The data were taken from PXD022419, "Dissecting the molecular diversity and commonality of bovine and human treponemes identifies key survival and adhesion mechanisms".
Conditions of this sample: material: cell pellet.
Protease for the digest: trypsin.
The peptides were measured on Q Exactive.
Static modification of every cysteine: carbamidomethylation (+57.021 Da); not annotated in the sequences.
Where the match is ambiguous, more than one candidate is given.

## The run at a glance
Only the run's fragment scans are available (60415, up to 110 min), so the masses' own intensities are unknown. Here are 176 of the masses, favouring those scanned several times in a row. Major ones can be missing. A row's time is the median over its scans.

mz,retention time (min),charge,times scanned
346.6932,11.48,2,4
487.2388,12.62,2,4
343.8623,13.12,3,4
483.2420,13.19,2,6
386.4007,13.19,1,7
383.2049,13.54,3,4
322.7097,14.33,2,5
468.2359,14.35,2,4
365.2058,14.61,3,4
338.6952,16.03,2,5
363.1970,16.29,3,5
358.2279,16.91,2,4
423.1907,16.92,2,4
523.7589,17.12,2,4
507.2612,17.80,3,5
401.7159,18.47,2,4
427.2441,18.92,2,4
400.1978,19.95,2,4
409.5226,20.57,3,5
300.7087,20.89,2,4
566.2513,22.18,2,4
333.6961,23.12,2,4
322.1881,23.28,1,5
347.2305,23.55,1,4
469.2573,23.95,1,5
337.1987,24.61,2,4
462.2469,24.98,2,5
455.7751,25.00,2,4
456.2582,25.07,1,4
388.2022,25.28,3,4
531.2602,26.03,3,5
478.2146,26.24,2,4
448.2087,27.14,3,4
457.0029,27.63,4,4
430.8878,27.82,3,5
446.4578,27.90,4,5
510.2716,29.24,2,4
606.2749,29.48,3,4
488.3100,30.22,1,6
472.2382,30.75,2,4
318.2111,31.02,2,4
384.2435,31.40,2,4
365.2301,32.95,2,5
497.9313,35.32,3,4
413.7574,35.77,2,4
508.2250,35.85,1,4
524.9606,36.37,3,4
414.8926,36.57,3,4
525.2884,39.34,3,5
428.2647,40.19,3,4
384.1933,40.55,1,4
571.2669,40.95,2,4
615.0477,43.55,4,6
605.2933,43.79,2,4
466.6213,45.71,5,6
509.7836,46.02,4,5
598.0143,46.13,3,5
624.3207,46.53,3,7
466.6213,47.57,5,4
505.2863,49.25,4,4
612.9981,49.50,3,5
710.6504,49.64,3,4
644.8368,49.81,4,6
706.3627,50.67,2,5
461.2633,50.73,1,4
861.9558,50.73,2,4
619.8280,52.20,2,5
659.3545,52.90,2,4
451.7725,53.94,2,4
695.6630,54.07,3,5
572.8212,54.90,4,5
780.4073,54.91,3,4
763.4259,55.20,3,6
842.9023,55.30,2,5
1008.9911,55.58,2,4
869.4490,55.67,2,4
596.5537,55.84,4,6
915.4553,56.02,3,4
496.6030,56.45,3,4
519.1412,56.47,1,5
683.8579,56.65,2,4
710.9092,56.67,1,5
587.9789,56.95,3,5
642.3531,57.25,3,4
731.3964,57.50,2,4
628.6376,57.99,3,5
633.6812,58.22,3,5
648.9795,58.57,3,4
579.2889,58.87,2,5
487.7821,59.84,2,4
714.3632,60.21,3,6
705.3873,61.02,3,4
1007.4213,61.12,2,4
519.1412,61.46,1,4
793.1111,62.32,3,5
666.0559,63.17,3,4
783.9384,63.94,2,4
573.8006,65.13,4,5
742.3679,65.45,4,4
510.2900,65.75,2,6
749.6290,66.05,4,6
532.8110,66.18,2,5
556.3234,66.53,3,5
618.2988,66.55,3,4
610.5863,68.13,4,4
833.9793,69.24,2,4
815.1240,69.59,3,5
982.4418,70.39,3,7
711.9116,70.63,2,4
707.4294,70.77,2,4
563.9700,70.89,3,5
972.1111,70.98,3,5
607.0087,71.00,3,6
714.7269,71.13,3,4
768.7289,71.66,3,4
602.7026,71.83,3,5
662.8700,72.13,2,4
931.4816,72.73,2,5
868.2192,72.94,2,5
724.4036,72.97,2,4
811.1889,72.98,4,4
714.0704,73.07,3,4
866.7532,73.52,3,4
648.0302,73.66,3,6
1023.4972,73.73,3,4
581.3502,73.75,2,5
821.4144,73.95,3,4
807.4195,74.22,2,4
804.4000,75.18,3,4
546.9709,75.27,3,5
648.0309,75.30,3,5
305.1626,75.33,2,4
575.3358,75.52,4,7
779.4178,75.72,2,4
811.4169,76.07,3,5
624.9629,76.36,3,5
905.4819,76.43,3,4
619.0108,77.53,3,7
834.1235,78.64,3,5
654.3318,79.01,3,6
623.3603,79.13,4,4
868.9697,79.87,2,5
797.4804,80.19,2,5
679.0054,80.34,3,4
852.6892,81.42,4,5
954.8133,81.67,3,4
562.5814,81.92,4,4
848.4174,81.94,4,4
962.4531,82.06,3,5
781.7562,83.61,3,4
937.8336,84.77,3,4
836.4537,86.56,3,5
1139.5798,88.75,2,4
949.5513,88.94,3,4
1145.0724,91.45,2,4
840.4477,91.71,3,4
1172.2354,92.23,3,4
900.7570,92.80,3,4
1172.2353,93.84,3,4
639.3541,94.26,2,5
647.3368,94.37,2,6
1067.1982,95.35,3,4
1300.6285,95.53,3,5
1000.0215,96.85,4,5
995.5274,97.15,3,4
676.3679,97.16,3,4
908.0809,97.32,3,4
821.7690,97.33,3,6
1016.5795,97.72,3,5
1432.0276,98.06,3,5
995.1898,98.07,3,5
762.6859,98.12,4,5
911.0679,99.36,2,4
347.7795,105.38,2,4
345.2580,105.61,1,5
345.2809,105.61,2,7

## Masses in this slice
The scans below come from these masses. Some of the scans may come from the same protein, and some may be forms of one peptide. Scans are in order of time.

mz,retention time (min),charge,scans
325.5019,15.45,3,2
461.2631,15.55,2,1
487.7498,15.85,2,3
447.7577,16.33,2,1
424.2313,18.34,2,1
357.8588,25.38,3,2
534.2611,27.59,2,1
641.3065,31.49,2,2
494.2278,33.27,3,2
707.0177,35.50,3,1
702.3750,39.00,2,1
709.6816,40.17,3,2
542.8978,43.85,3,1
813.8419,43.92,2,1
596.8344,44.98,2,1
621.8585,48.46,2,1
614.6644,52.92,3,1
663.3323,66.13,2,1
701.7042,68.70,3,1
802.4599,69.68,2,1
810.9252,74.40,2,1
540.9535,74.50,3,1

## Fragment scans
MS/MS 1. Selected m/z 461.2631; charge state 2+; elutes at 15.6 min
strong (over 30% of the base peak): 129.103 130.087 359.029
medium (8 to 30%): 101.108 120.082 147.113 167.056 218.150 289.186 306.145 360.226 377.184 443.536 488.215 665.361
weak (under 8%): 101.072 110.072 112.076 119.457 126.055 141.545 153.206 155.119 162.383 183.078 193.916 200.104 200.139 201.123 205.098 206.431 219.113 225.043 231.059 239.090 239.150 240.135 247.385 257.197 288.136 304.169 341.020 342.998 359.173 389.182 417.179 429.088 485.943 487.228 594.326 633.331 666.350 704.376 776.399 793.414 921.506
Top hit: KQASFAAAK
Estimated probability: 99%
Source protein: ABC transporter ATP-binding protein (oppD, A0A0B7GUI8, Treponema phagedenis)
Fragment annotation: 101.07: Imm-Q | 101.11: a1 | 120.08: Imm-F | 129.10: y1-18 | 130.09: y1-17 | 147.11: y1 | 200.14: y2-18 | 201.12: y2-17 | 218.15: y2 | 239.15: b2-18 | 240.14: b2-17 | 288.14: int(ASF-18) | 289.19: y3 | 306.15: int(ASF) | 360.23: y4 | 377.18: int(ASFA) | 594.33: y6 | 633.33: b6 | 665.36: y7 | 704.38: b7 | 776.40: y8-17 | 793.41: y8

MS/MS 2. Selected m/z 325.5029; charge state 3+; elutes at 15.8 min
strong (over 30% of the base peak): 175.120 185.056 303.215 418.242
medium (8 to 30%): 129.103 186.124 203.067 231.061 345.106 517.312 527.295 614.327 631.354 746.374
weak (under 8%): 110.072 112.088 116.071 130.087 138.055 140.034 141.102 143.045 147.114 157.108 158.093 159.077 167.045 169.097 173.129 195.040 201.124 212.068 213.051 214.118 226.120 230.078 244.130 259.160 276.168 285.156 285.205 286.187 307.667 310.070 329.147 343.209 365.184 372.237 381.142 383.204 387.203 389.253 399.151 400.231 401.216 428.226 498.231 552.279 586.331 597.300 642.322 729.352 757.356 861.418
Top hit: IDDNVDKR
Estimated probability: 99%
Source protein: DUF4097 domain-containing protein (FUT82_05010, A0AAE6IT52, Treponema phagedenis)
Fragment annotation: 112.09: Imm-R-17 | 157.11: y1-18 | 158.09: y1-17 | 175.12: y1 | 186.12: int(NV-28) | 201.12: a2 | 203.07: int(DD-28) | 214.12: int(NV) | 230.08: int(DN) | 231.06: int(DD) | 244.13: int(DK) | 259.16: y4^2 | 285.21: y2-18 | 286.19: y2-17 | 303.22: y2 | 307.67: y5-17^2 | 329.15: int(DNV) | 345.11: int(DDN) | 365.18: y6-17^2 | 400.23: y3-18 | 401.22: y3-17 | 418.24: y3 | 517.31: y4 | 614.33: y5-17 | 631.35: y5 | 729.35: y6-17 | 746.37: y6 | 861.42: y7

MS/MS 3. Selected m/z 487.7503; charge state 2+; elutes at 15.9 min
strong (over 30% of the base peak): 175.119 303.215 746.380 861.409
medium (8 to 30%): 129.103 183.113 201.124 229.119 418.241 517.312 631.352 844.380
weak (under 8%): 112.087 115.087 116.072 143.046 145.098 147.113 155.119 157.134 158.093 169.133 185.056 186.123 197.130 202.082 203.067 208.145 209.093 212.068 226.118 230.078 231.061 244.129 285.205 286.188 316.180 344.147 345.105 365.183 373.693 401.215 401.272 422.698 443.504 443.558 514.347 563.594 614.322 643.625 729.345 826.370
Same neutral mass as scan 2, at another charge and at about the same time. Shared peaks include that scan's y1, y2, y3, y4, y5, y6 and y7.
Top hit: IDDNVDKR
Estimated probability: 99%
Source protein: DUF4097 domain-containing protein (FUT82_05010, A0AAE6IT52, Treponema phagedenis)
Fragment annotation: 112.09: Imm-R-17 | 158.09: y1-17 | 175.12: y1 | 201.12: a2 | 202.08: int(DN-28) | 203.07: int(DD-28) | 229.12: b2 | 230.08: int(DN) | 231.06: int(DD) | 244.13: int(DK) | 285.21: y2-18 | 286.19: y2-17 | 303.22: y2 | 316.18: y5^2 | 344.15: b3 | 345.11: int(DDN) | 365.18: y6-17^2 | 373.69: y6^2 | 401.22: y3-17 | 418.24: y3 | 422.70: y7-17^2 | 517.31: y4 | 614.32: y5-17 | 631.35: y5 | 746.38: y6 | 844.38: y7-17 | 861.41: y7

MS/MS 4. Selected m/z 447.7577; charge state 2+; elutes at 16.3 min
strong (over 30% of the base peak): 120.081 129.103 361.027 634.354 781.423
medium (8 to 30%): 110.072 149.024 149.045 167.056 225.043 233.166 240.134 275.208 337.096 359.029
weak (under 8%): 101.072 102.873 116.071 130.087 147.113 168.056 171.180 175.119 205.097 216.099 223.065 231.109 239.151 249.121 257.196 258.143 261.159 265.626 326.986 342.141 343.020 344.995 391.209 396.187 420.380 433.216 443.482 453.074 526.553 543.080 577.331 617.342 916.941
Top hit: IFGSSQKK
Estimated probability: 80%
Other possibilities: anything else (prob. 20%)
Source protein: DUF4097 domain-containing protein (FUT82_05010, A0AAE6IT52, Treponema phagedenis), if the peptide is right
Fragment annotation: 101.07: Imm-Q | 120.08: Imm-F | 129.10: y1-18 | 130.09: y1-17 | 147.11: y1 | 233.17: a2 | 257.20: y2-18 | 261.16: b2 | 275.21: y2 | 391.21: y7^2 | 577.33: y5 | 634.35: y6 | 781.42: y7

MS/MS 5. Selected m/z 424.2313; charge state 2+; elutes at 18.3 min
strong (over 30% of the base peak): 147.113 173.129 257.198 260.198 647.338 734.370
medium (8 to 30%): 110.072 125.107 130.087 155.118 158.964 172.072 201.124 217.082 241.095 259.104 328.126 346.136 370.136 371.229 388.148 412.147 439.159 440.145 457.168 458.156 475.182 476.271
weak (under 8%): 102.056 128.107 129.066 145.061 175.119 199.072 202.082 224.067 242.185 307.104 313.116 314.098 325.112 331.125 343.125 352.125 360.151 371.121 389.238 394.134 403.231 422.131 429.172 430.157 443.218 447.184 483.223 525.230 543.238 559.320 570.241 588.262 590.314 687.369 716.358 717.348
Top hit: LSGNSEIK
Estimated probability: 99%
Source protein: DUF4097 domain-containing protein (FUT82_05010, A0AAE6IT52, Treponema phagedenis)
Fragment annotation: 102.06: Imm-E | 130.09: y1-17 | 145.06: int(SG) | 147.11: y1 | 172.07: int(GN) | 173.13: a2 | 199.07: int(SE-18) | 201.12: b2 | 202.08: int(NS) | 217.08: int(SE) | 241.10: int(SGN-18) | 242.19: y2-18 | 259.10: int(SGN) | 260.20: y2 | 313.12: int(NSE-18) | 331.13: int(NSE) | 346.14: int(SGNS) | 371.23: y3-18 | 388.15: int(GNSE) | 389.24: y3 | 476.27: y4 | 588.26: b6 | 590.31: y5 | 647.34: y6 | 716.36: y7-18 | 717.35: y7-17 | 734.37: y7

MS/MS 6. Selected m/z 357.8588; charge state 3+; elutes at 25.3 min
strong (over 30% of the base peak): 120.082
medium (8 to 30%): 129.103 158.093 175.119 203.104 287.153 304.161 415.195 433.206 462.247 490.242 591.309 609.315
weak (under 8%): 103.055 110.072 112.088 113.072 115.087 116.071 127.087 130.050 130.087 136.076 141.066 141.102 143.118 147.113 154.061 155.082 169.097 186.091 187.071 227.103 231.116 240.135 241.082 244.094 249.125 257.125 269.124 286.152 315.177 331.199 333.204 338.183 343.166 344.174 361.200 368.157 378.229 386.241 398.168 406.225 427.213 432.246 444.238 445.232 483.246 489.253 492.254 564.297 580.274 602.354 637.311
Top hit: no peptide assigned
Several fragments fit a peptide of similar m/z: FRGEFEER [z=3] - 175.12: y1 | 304.16: y2 | 361.20: b3 | 433.21: y3 | 490.24: b4 | 580.27: y4 | 637.31: b5

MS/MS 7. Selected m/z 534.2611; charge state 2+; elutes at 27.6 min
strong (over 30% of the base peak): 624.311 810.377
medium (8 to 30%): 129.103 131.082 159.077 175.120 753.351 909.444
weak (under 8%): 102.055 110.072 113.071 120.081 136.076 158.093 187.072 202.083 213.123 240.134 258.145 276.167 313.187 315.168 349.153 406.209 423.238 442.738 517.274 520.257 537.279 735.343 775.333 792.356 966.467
Top hit: TGVGESNFTR
Estimated probability: 99%
Source protein: DUF4097 domain-containing protein (FUT82_05010, A0AAE6IT52, Treponema phagedenis)
Fragment annotation: 102.06: Imm-E | 120.08: Imm-F | 131.08: a2 | 158.09: y1-17 | 159.08: b2 | 175.12: y1 | 187.07: int(GE) | 202.08: int(SN) | 240.13: b3-18 | 258.15: b3 | 276.17: y2 | 315.17: b4 | 349.15: int(SNF) | 406.21: y3-17 | 423.24: y3 | 520.26: y4-17 | 537.28: y4 | 624.31: y5 | 735.34: y6-18 | 753.35: y6 | 775.33: b8-17 | 792.36: b8 | 810.38: y7 | 909.44: y8 | 966.47: y9

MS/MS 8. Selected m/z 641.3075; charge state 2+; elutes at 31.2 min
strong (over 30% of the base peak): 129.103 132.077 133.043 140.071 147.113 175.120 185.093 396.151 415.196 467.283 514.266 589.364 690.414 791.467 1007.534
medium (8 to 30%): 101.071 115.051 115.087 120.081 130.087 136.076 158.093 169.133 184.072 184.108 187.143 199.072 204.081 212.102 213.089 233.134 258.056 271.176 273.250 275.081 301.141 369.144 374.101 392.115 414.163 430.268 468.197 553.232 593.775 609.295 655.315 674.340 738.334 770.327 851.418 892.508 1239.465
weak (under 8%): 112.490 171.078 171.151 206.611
Top hit: no peptide assigned

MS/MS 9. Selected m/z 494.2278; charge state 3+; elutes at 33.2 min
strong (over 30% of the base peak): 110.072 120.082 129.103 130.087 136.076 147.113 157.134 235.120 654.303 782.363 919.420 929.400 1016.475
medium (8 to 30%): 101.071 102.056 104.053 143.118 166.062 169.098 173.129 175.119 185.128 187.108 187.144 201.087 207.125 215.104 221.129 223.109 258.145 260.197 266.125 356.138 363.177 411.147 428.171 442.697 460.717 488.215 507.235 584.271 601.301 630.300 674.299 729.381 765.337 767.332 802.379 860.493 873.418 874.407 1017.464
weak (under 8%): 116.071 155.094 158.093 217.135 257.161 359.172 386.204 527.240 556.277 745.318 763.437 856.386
Top hit: VDSYPHQFSGGMR
Estimated probability: 99%
Source protein: ABC transporter ATP-binding protein (oppD, A0A0B7GUI8, Treponema phagedenis)
Fragment annotation: 101.07: Imm-Q | 104.05: Imm-M | 110.07: Imm-H | 120.08: Imm-F | 136.08: Imm-Y | 158.09: y1-17 | 175.12: y1 | 187.11: a2 | 207.13: int(PH-28) | 215.10: b2 | 235.12: int(PH) | 266.13: int(HQ) | 363.18: int(PHQ) | 507.24: y5 | 654.30: y6 | 765.34: y7-17 | 782.36: y7 | 919.42: y8 | 1016.48: y9

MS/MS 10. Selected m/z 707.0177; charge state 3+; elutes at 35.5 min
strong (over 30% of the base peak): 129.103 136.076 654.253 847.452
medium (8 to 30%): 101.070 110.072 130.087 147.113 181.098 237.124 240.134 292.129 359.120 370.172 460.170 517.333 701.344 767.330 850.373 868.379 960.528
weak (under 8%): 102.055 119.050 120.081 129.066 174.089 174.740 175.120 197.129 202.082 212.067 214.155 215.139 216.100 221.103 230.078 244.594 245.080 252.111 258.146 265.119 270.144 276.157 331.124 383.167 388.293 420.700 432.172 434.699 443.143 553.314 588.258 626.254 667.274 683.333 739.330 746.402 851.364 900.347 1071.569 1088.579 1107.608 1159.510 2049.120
Top hit: GSEHNEITYQITNDEKIK
Estimated probability: 99%
Source protein: DUF4097 domain-containing protein (FUT82_05010, A0AAE6IT52, Treponema phagedenis)
Fragment annotation: 101.07: Imm-Q | 102.06: Imm-E | 110.07: Imm-H | 129.10: y1-18 | 130.09: y1-17 | 136.08: Imm-Y | 147.11: y1 | 197.13: int(IT-18) | 202.08: int(ND-28) | 215.14: int(IT) | 230.08: int(ND) | 237.12: int(TY-28) | 240.13: int(EK-18) | 252.11: int(HN) | 258.15: int(EK) | 265.12: int(TY) | 292.13: int(YQ) | 331.12: int(TND) | 359.12: int(NDE) | 388.29: y3 | 434.70: b8^2 | 460.17: int(TNDE) | 517.33: y4 | 626.25: a6 | 654.25: b6 | 701.34: prec-17^3 | 746.40: y6 | 767.33: b7 | 847.45: y7 | 850.37: b8-18 | 851.36: b8-17 | 868.38: b8 | 960.53: y8 | 1071.57: y9-17 | 1088.58: y9 | 1159.51: b10

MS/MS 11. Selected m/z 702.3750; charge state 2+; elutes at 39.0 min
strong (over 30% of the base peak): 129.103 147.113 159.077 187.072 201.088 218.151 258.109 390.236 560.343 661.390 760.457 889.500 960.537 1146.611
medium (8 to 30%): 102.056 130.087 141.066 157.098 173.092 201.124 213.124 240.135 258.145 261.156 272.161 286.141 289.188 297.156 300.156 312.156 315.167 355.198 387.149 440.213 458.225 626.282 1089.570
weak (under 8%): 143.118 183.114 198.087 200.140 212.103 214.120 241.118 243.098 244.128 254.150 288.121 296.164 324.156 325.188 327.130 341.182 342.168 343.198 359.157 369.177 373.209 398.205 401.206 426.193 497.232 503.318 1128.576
Top hit: TGVGEAEVTGITAAK
Estimated probability: 99%
Source protein: DUF4097 domain-containing protein (FUT82_05010, A0AAE6IT52, Treponema phagedenis)
Fragment annotation: 102.06: Imm-E | 129.10: y1-18 | 130.09: y1-17 | 141.07: b2-18 | 147.11: y1 | 157.10: int(GV) | 159.08: b2 | 173.09: int(TA) | 187.07: int(GE) | 200.14: y2-18 | 201.09: int(EA) | 201.12: y2-17 | 214.12: int(GVG) | 218.15: y2 | 240.14: b3-18 | 244.13: int(TAA) | 258.11: int(GEA) | 258.15: b3 | 272.16: y3-17 | 286.14: int(VGE) | 289.19: y3 | 297.16: b4-18 | 300.16: int(AEV) | 315.17: b4 | 343.20: int(GITA) | 373.21: y4-17 | 387.15: int(GEAE) | 390.24: y4 | 401.21: int(AEVT) | 497.23: b6-18 | 503.32: y5 | 560.34: y6 | 626.28: b7-18 | 661.39: y7 | 760.46: y8 | 889.50: y9 | 960.54: y10 | 1146.61: y12

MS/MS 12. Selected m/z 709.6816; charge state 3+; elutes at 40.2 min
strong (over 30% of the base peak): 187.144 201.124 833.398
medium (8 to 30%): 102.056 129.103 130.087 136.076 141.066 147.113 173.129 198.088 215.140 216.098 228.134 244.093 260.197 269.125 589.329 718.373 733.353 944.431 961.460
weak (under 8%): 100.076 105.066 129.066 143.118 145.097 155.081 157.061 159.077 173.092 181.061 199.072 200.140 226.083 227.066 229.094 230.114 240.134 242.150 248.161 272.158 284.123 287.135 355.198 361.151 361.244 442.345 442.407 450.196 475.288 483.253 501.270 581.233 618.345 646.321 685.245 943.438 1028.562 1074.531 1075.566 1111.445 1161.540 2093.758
Top hit: TLGTQYSQSSIQDENNTLK
Estimated probability: 99%
Source protein: DUF4097 domain-containing protein (FUT82_05010, A0AAE6IT52, Treponema phagedenis)
Fragment annotation: 102.06: Imm-E | 129.10: y1-18 | 130.09: y1-17 | 136.08: Imm-Y | 141.07: int(GT-18) | 147.11: y1 | 159.08: int(GT) | 173.13: int(SI-28) | 187.14: a2 | 198.09: int(SQ-18) | 201.12: int(SI) | 215.14: b2 | 216.10: int(SQ) | 229.09: int(NN) | 230.11: int(TQ) | 242.15: int(IQ) | 244.09: int(QD) | 260.20: y2 | 269.13: int(GTQ-18) | 272.16: b3 | 287.14: int(GTQ) | 355.20: b4-18 | 361.24: y3 | 450.20: int(GTQY) | 475.29: y4 | 483.25: b5-18 | 501.27: b5 | 589.33: y5 | 646.32: b6-18 | 718.37: y6 | 733.35: b7-18 | 833.40: y7 | 943.44: y8-18 | 944.43: y8-17 | 961.46: y8 | 1074.53: y9

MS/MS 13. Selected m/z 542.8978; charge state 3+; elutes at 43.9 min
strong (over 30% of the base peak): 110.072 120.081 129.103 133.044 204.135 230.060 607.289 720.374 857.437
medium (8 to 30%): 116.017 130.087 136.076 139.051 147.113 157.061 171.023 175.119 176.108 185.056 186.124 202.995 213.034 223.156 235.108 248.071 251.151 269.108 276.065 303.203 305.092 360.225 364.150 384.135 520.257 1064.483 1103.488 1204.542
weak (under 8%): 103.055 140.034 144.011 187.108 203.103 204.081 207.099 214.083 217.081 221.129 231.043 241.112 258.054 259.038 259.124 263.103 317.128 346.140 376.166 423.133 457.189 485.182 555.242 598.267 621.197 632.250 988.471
Top hit: CDFTDMHLSCGVGK
Estimated probability: 99%
Source protein: DUF4097 domain-containing protein (FUT82_05010, A0AAE6IT52, Treponema phagedenis)
Fragment annotation: 110.07: Imm-H | 120.08: Imm-F | 129.10: y1-18 | 130.09: y1-17 | 133.04: a1 | 147.11: y1 | 186.12: y2-18 | 187.11: y2-17 | 204.14: y2 | 217.08: int(TD) | 223.16: int(HL-28) | 235.11: int(DF-28) | 241.11: int(MH-28) | 248.07: a2 | 251.15: int(HL) | 258.05: b2-18 | 263.10: int(DF) | 269.11: int(MH) | 276.07: b2 | 303.20: y3 | 305.09: int(SCG) | 317.13: int(CGV) | 346.14: int(DFT-18) | 360.23: y4 | 364.15: int(DFT) | 384.14: int(DMH) | 423.13: b3 | 485.18: int(TDMH) | 520.26: y5 | 607.29: y6 | 621.20: b5-18 | 720.37: y7 | 857.44: y8 | 988.47: y9 | 1103.49: y10 | 1204.54: y11

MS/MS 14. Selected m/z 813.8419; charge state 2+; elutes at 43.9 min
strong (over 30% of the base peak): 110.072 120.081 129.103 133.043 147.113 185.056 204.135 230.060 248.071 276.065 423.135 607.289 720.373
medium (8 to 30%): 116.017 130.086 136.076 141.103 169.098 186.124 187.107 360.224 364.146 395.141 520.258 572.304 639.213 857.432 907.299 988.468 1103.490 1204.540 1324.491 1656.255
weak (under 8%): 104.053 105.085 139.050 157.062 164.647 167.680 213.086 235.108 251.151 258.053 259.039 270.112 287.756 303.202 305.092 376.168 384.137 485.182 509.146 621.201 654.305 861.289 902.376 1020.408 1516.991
Same neutral mass as scan 13, at another charge and at about the same time. Recurring here: that scan's y4, y5, y6, y7, y8, y9, y10 and y11.
Top hit: CDFTDMHLSCGVGK
Estimated probability: 99%
Source protein: DUF4097 domain-containing protein (FUT82_05010, A0AAE6IT52, Treponema phagedenis)
Fragment annotation: 104.05: Imm-M | 110.07: Imm-H | 120.08: Imm-F | 129.10: y1-18 | 130.09: y1-17 | 133.04: a1 | 147.11: y1 | 186.12: y2-18 | 187.11: y2-17 | 204.14: y2 | 248.07: a2 | 251.15: int(HL) | 258.05: b2-18 | 276.07: b2 | 303.20: y3 | 305.09: int(SCG) | 360.22: y4 | 384.14: int(DMH) | 395.14: a3 | 423.14: b3 | 485.18: int(TDMH) | 520.26: y5 | 607.29: y6 | 621.20: b5-18 | 639.21: b5 | 720.37: y7 | 857.43: y8 | 907.30: b7 | 988.47: y9 | 1020.41: b8 | 1103.49: y10 | 1204.54: y11 | 1324.49: b11

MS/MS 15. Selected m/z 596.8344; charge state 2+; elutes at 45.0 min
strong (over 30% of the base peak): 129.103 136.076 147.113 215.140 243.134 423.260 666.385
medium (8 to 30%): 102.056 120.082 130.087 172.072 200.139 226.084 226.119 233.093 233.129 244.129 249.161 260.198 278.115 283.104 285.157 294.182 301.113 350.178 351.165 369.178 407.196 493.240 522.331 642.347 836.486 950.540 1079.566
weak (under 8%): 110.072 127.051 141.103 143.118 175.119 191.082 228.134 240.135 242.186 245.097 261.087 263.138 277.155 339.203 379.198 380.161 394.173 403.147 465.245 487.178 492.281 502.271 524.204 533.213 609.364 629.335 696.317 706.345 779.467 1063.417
Top hit: IENGIGSVYLK
Estimated probability: 99%
Source protein: DUF4097 domain-containing protein (FUT82_05010, A0AAE6IT52, Treponema phagedenis)
Fragment annotation: 102.06: Imm-E | 129.10: y1-18 | 130.09: y1-17 | 136.08: Imm-Y | 147.11: y1 | 172.07: int(NG) | 215.14: a2 | 226.12: int(GSV-18) | 228.13: int(GIG) | 242.19: y2-18 | 243.13: b2 | 244.13: int(GSV) | 249.16: int(YL-28) | 260.20: y2 | 263.14: int(VY) | 277.16: int(YL) | 283.10: int(ENG-18) | 285.16: int(NGI) | 301.11: int(ENG) | 407.20: int(GSVY) | 423.26: y3 | 522.33: y4 | 609.36: y5 | 666.39: y6 | 779.47: y7 | 836.49: y8 | 950.54: y9 | 1079.57: y10

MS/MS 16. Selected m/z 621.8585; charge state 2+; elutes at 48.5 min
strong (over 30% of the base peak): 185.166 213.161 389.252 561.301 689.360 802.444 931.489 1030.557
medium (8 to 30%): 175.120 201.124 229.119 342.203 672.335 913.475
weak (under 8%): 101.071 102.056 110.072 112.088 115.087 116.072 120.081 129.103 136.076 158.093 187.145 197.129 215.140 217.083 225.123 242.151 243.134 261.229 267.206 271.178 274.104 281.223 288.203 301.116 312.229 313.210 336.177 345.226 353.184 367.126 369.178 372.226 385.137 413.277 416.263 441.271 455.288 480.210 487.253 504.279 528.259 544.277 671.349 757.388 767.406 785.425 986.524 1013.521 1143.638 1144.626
Top hit: VLVELQGDTLR
Estimated probability: 99%
Source protein: DUF4097 domain-containing protein (FUT82_05010, A0AAE6IT52, Treponema phagedenis)
Fragment annotation: 101.07: Imm-Q | 102.06: Imm-E | 112.09: Imm-R-17 | 158.09: y1-17 | 175.12: y1 | 185.17: a2 | 187.15: int(TL-28) | 197.13: int(TL-18) | 201.12: int(VE-28) | 213.16: b2 | 215.14: int(TL) | 217.08: int(DT) | 225.12: int(EL-18) | 229.12: int(VE) | 242.15: int(LQ) | 243.13: int(EL) | 271.18: y2-17 | 274.10: int(GDT) | 288.20: y2 | 301.12: int(QGD) | 312.23: b3 | 336.18: y6-18^2 | 342.20: int(LVE) | 372.23: y3-17 | 389.25: y3 | 413.28: a4 | 441.27: b4 | 455.29: int(LVEL) | 487.25: y4-17 | 504.28: y4 | 544.28: y5-17 | 561.30: y5 | 671.35: y6-18 | 672.34: y6-17 | 689.36: y6 | 785.43: y7-17 | 802.44: y7 | 913.48: y8-18 | 931.49: y8 | 1013.52: y9-17 | 1030.56: y9 | 1143.64: y10

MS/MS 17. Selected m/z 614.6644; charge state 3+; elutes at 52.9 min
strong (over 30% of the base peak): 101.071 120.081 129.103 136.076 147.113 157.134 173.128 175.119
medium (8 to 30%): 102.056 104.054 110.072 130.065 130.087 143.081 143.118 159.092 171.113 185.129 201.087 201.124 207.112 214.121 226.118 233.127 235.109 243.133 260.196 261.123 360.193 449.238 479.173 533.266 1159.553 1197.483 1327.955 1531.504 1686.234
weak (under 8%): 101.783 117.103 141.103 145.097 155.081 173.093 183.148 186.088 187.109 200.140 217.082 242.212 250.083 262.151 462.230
Top hit: none found

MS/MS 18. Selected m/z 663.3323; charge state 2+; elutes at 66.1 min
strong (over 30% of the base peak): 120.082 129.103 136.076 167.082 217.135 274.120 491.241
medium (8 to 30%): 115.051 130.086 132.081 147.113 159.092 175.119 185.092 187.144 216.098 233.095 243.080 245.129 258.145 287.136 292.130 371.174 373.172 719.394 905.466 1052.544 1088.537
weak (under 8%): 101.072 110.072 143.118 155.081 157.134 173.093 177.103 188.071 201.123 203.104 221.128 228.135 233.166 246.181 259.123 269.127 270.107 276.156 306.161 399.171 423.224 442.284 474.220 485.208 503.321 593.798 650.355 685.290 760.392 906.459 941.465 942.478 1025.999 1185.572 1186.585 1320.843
Top hit: SWFWTDSGIVK
Estimated probability: 99%
Source protein: ABC transporter ATP-binding protein (oppD, A0A0B7GUI8, Treponema phagedenis)
Fragment annotation: 120.08: Imm-F | 129.10: y1-18 | 130.09: y1-17 | 147.11: y1 | 159.09: Imm-W | 246.18: y2 | 258.15: int(SGI) | 274.12: b2 | 373.17: int(DSGI) | 503.32: y5 | 719.39: y7 | 905.47: y8 | 1052.54: y9

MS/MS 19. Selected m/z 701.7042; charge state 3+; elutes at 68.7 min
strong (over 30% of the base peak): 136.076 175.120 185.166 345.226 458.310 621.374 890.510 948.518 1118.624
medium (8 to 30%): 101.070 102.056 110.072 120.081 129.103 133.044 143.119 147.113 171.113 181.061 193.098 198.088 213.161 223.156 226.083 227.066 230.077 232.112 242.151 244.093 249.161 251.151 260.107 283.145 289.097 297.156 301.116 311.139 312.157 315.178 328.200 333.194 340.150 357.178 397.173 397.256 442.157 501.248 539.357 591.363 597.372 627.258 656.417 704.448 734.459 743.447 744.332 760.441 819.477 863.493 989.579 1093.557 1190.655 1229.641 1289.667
Top hit: QDIGACVLQGLSTYSLHLK
Estimated probability: 99%
Source protein: DUF4097 domain-containing protein (FUT82_05010, A0AAE6IT52, Treponema phagedenis)
Fragment annotation: 101.07: a1 | 110.07: Imm-H | 129.10: y1-18 | 133.04: Imm-C(cam) | 136.08: Imm-Y | 147.11: y1 | 226.08: b2-18 | 227.07: b2-17 | 242.15: int(IGA) | 244.09: b2 | 289.10: int(GAC) | 340.15: b3-17 | 357.18: b3 | 397.17: b4-17 | 397.26: y3 | 501.25: int(CVLQ) | 597.37: y5 | 627.26: b6-18 | 744.33: b7 | 760.44: y6 | 948.52: y8 | 1118.62: y10
Another precursor seems to contribute: YFSPDNDGIDDELYIGLR [z=3] - 175.12: y1 | 311.14: b2 | 345.23: y3 | 458.31: y4 | 621.37: y5 | 734.46: y6 | 1093.56: y9

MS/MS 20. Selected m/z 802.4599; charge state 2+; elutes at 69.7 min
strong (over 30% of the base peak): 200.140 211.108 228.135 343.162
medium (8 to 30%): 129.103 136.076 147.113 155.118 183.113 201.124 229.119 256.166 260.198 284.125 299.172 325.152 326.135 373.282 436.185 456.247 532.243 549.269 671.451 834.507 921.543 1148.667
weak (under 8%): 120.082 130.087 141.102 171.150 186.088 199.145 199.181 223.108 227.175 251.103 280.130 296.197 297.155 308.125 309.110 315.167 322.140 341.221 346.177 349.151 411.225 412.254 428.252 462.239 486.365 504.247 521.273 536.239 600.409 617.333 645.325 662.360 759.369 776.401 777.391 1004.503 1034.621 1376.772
Top hit: NLDINLSYANIIIK
Estimated probability: 99%
Source protein: DUF4097 domain-containing protein (FUT82_05010, A0AAE6IT52, Treponema phagedenis)
Fragment annotation: 129.10: y1-18 | 130.09: y1-17 | 136.08: Imm-Y | 147.11: y1 | 183.11: int(LS-18) | 186.09: int(AN) | 199.18: int(II-28) | 200.14: a2 | 201.12: int(LS) | 211.11: b2-17 | 223.11: int(SY-28) | 227.18: int(II) | 228.14: b2 | 229.12: int(LD) | 251.10: int(SY) | 260.20: y2 | 299.17: int(ANI) | 315.17: a3 | 322.14: int(SYA) | 325.15: b3-18 | 326.14: b3-17 | 341.22: int(INL) | 343.16: b3 | 349.15: int(YAN) | 373.28: y3 | 412.25: int(ANII) | 428.25: a4 | 436.19: int(SYAN) | 456.25: b4 | 462.24: int(YANI) | 486.37: y4 | 600.41: y5 | 671.45: y6 | 834.51: y7 | 921.54: y8 | 1004.50: b9 | 1034.62: y9 | 1148.67: y10 | 1376.77: y12

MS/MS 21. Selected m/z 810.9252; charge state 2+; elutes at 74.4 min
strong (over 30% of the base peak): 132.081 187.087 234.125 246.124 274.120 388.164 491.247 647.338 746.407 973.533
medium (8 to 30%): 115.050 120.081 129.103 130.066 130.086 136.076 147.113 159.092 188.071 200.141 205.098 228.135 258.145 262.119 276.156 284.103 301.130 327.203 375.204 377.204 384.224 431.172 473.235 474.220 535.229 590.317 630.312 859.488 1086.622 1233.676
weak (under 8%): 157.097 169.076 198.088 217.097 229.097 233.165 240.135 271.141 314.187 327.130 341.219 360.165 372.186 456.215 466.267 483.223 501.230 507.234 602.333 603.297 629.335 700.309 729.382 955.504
Top hit: SWNFLNLVGVNTEK
Estimated probability: 99%
Source protein: DUF4097 domain-containing protein (FUT82_05010, A0AAE6IT52, Treponema phagedenis)
Fragment annotation: 120.08: Imm-F | 129.10: y1-18 | 130.09: y1-17 | 147.11: y1 | 157.10: int(VG) | 159.09: Imm-W | 200.14: int(LN-28) | 228.14: int(LN) | 234.13: int(NF-28) | 246.12: a2 | 258.15: y2-18 | 262.12: int(NF) | 271.14: int(GVN) | 274.12: b2 | 276.16: y2 | 301.13: int(WN) | 327.20: int(NLV) | 341.22: int(LNL) | 360.17: a3 | 372.19: int(GVNT) | 375.20: int(NFL) | 377.20: y3 | 384.22: int(NLVG) | 388.16: b3 | 473.24: y4-18 | 474.22: y4-17 | 491.25: y4 | 507.23: a4 | 535.23: b4 | 590.32: y5 | 629.34: y6-18 | 630.31: b5-18 | 647.34: y6 | 729.38: y7-17 | 746.41: y7 | 859.49: y8 | 973.53: y9 | 1086.62: y10 | 1233.68: y11

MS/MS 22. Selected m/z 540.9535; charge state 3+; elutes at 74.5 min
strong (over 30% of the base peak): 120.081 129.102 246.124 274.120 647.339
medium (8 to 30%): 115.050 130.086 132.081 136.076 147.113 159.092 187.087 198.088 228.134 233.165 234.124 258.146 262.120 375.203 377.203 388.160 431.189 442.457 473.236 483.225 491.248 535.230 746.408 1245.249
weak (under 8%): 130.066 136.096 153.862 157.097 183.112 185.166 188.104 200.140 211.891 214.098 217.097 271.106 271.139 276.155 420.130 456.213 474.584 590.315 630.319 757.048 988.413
Same neutral mass as scan 21, in a different charge state and at about the same time. Shared peaks include scan 21's b4, y1, y2, y3, y4, y5, y6 and y7.
Top hit: SWNFLNLVGVNTEK
Estimated probability: 99%
Source protein: DUF4097 domain-containing protein (FUT82_05010, A0AAE6IT52, Treponema phagedenis)
Fragment annotation: 120.08: Imm-F | 129.10: y1-18 | 130.07: y2-17^2 | 130.09: y1-17 | 147.11: y1 | 157.10: int(VG) | 159.09: Imm-W | 200.14: int(LN-28) | 228.13: int(LN) | 234.12: int(NF-28) | 246.12: y4^2 | 258.15: y2-18 | 262.12: int(NF) | 271.14: int(GVN) | 274.12: b2 | 276.16: y2 | 375.20: int(NFL) | 377.20: y3 | 388.16: b3 | 473.24: y4-18 | 491.25: y4 | 535.23: b4 | 590.32: y5 | 630.32: y6-17 | 647.34: y6 | 746.41: y7

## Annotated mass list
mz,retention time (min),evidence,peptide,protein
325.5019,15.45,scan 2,IDDNVDKR,DUF4097 domain-containing protein (A0AAE6IT52)
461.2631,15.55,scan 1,KQASFAAAK,oppD
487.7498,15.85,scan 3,IDDNVDKR,DUF4097 domain-containing protein (A0AAE6IT52)
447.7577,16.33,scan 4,IFGSSQKK (uncertain),"DUF4097 domain-containing protein (A0AAE6IT52), if the peptide is right"
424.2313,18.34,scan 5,LSGNSEIK,DUF4097 domain-containing protein (A0AAE6IT52)
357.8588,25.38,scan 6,unassigned,-
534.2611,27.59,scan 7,TGVGESNFTR,DUF4097 domain-containing protein (A0AAE6IT52)
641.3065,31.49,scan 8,unassigned,-
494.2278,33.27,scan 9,VDSYPHQFSGGMR,oppD
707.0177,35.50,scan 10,GSEHNEITYQITNDEKIK,DUF4097 domain-containing protein (A0AAE6IT52)
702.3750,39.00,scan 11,TGVGEAEVTGITAAK,DUF4097 domain-containing protein (A0AAE6IT52)
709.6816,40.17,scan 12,TLGTQYSQSSIQDENNTLK,DUF4097 domain-containing protein (A0AAE6IT52)
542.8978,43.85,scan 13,CDFTDMHLSCGVGK,DUF4097 domain-containing protein (A0AAE6IT52)
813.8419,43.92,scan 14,CDFTDMHLSCGVGK,DUF4097 domain-containing protein (A0AAE6IT52)
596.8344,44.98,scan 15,IENGIGSVYLK,DUF4097 domain-containing protein (A0AAE6IT52)
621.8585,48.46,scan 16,VLVELQGDTLR,DUF4097 domain-containing protein (A0AAE6IT52)
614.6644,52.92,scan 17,unassigned,-
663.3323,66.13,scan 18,SWFWTDSGIVK,oppD
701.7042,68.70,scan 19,QDIGACVLQGLSTYSLHLK,DUF4097 domain-containing protein (A0AAE6IT52)
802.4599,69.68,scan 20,NLDINLSYANIIIK,DUF4097 domain-containing protein (A0AAE6IT52)
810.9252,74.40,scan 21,SWNFLNLVGVNTEK,DUF4097 domain-containing protein (A0AAE6IT52)
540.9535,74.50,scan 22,SWNFLNLVGVNTEK,DUF4097 domain-containing protein (A0AAE6IT52)

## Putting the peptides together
- Scans 1, 9 and 18: 3 peptides of ABC transporter ATP-binding protein (oppD, A0A0B7GUI8, Treponema phagedenis). These scans cover residues 18-28, 155-167 and 341-349 of its 349 residues.
- Scans 2, 3, 5, 7, 10, 11, 12, 13, 14, 15, 16, 19, 20, 21 and 22: 12 peptides of DUF4097 domain-containing protein (FUT82_05010, A0AAE6IT52, Treponema phagedenis). These scans cover residues 78-142, 164-197, 202-225, 232-239 and 277-306 of its 309 residues. Scan 4 may belong here too.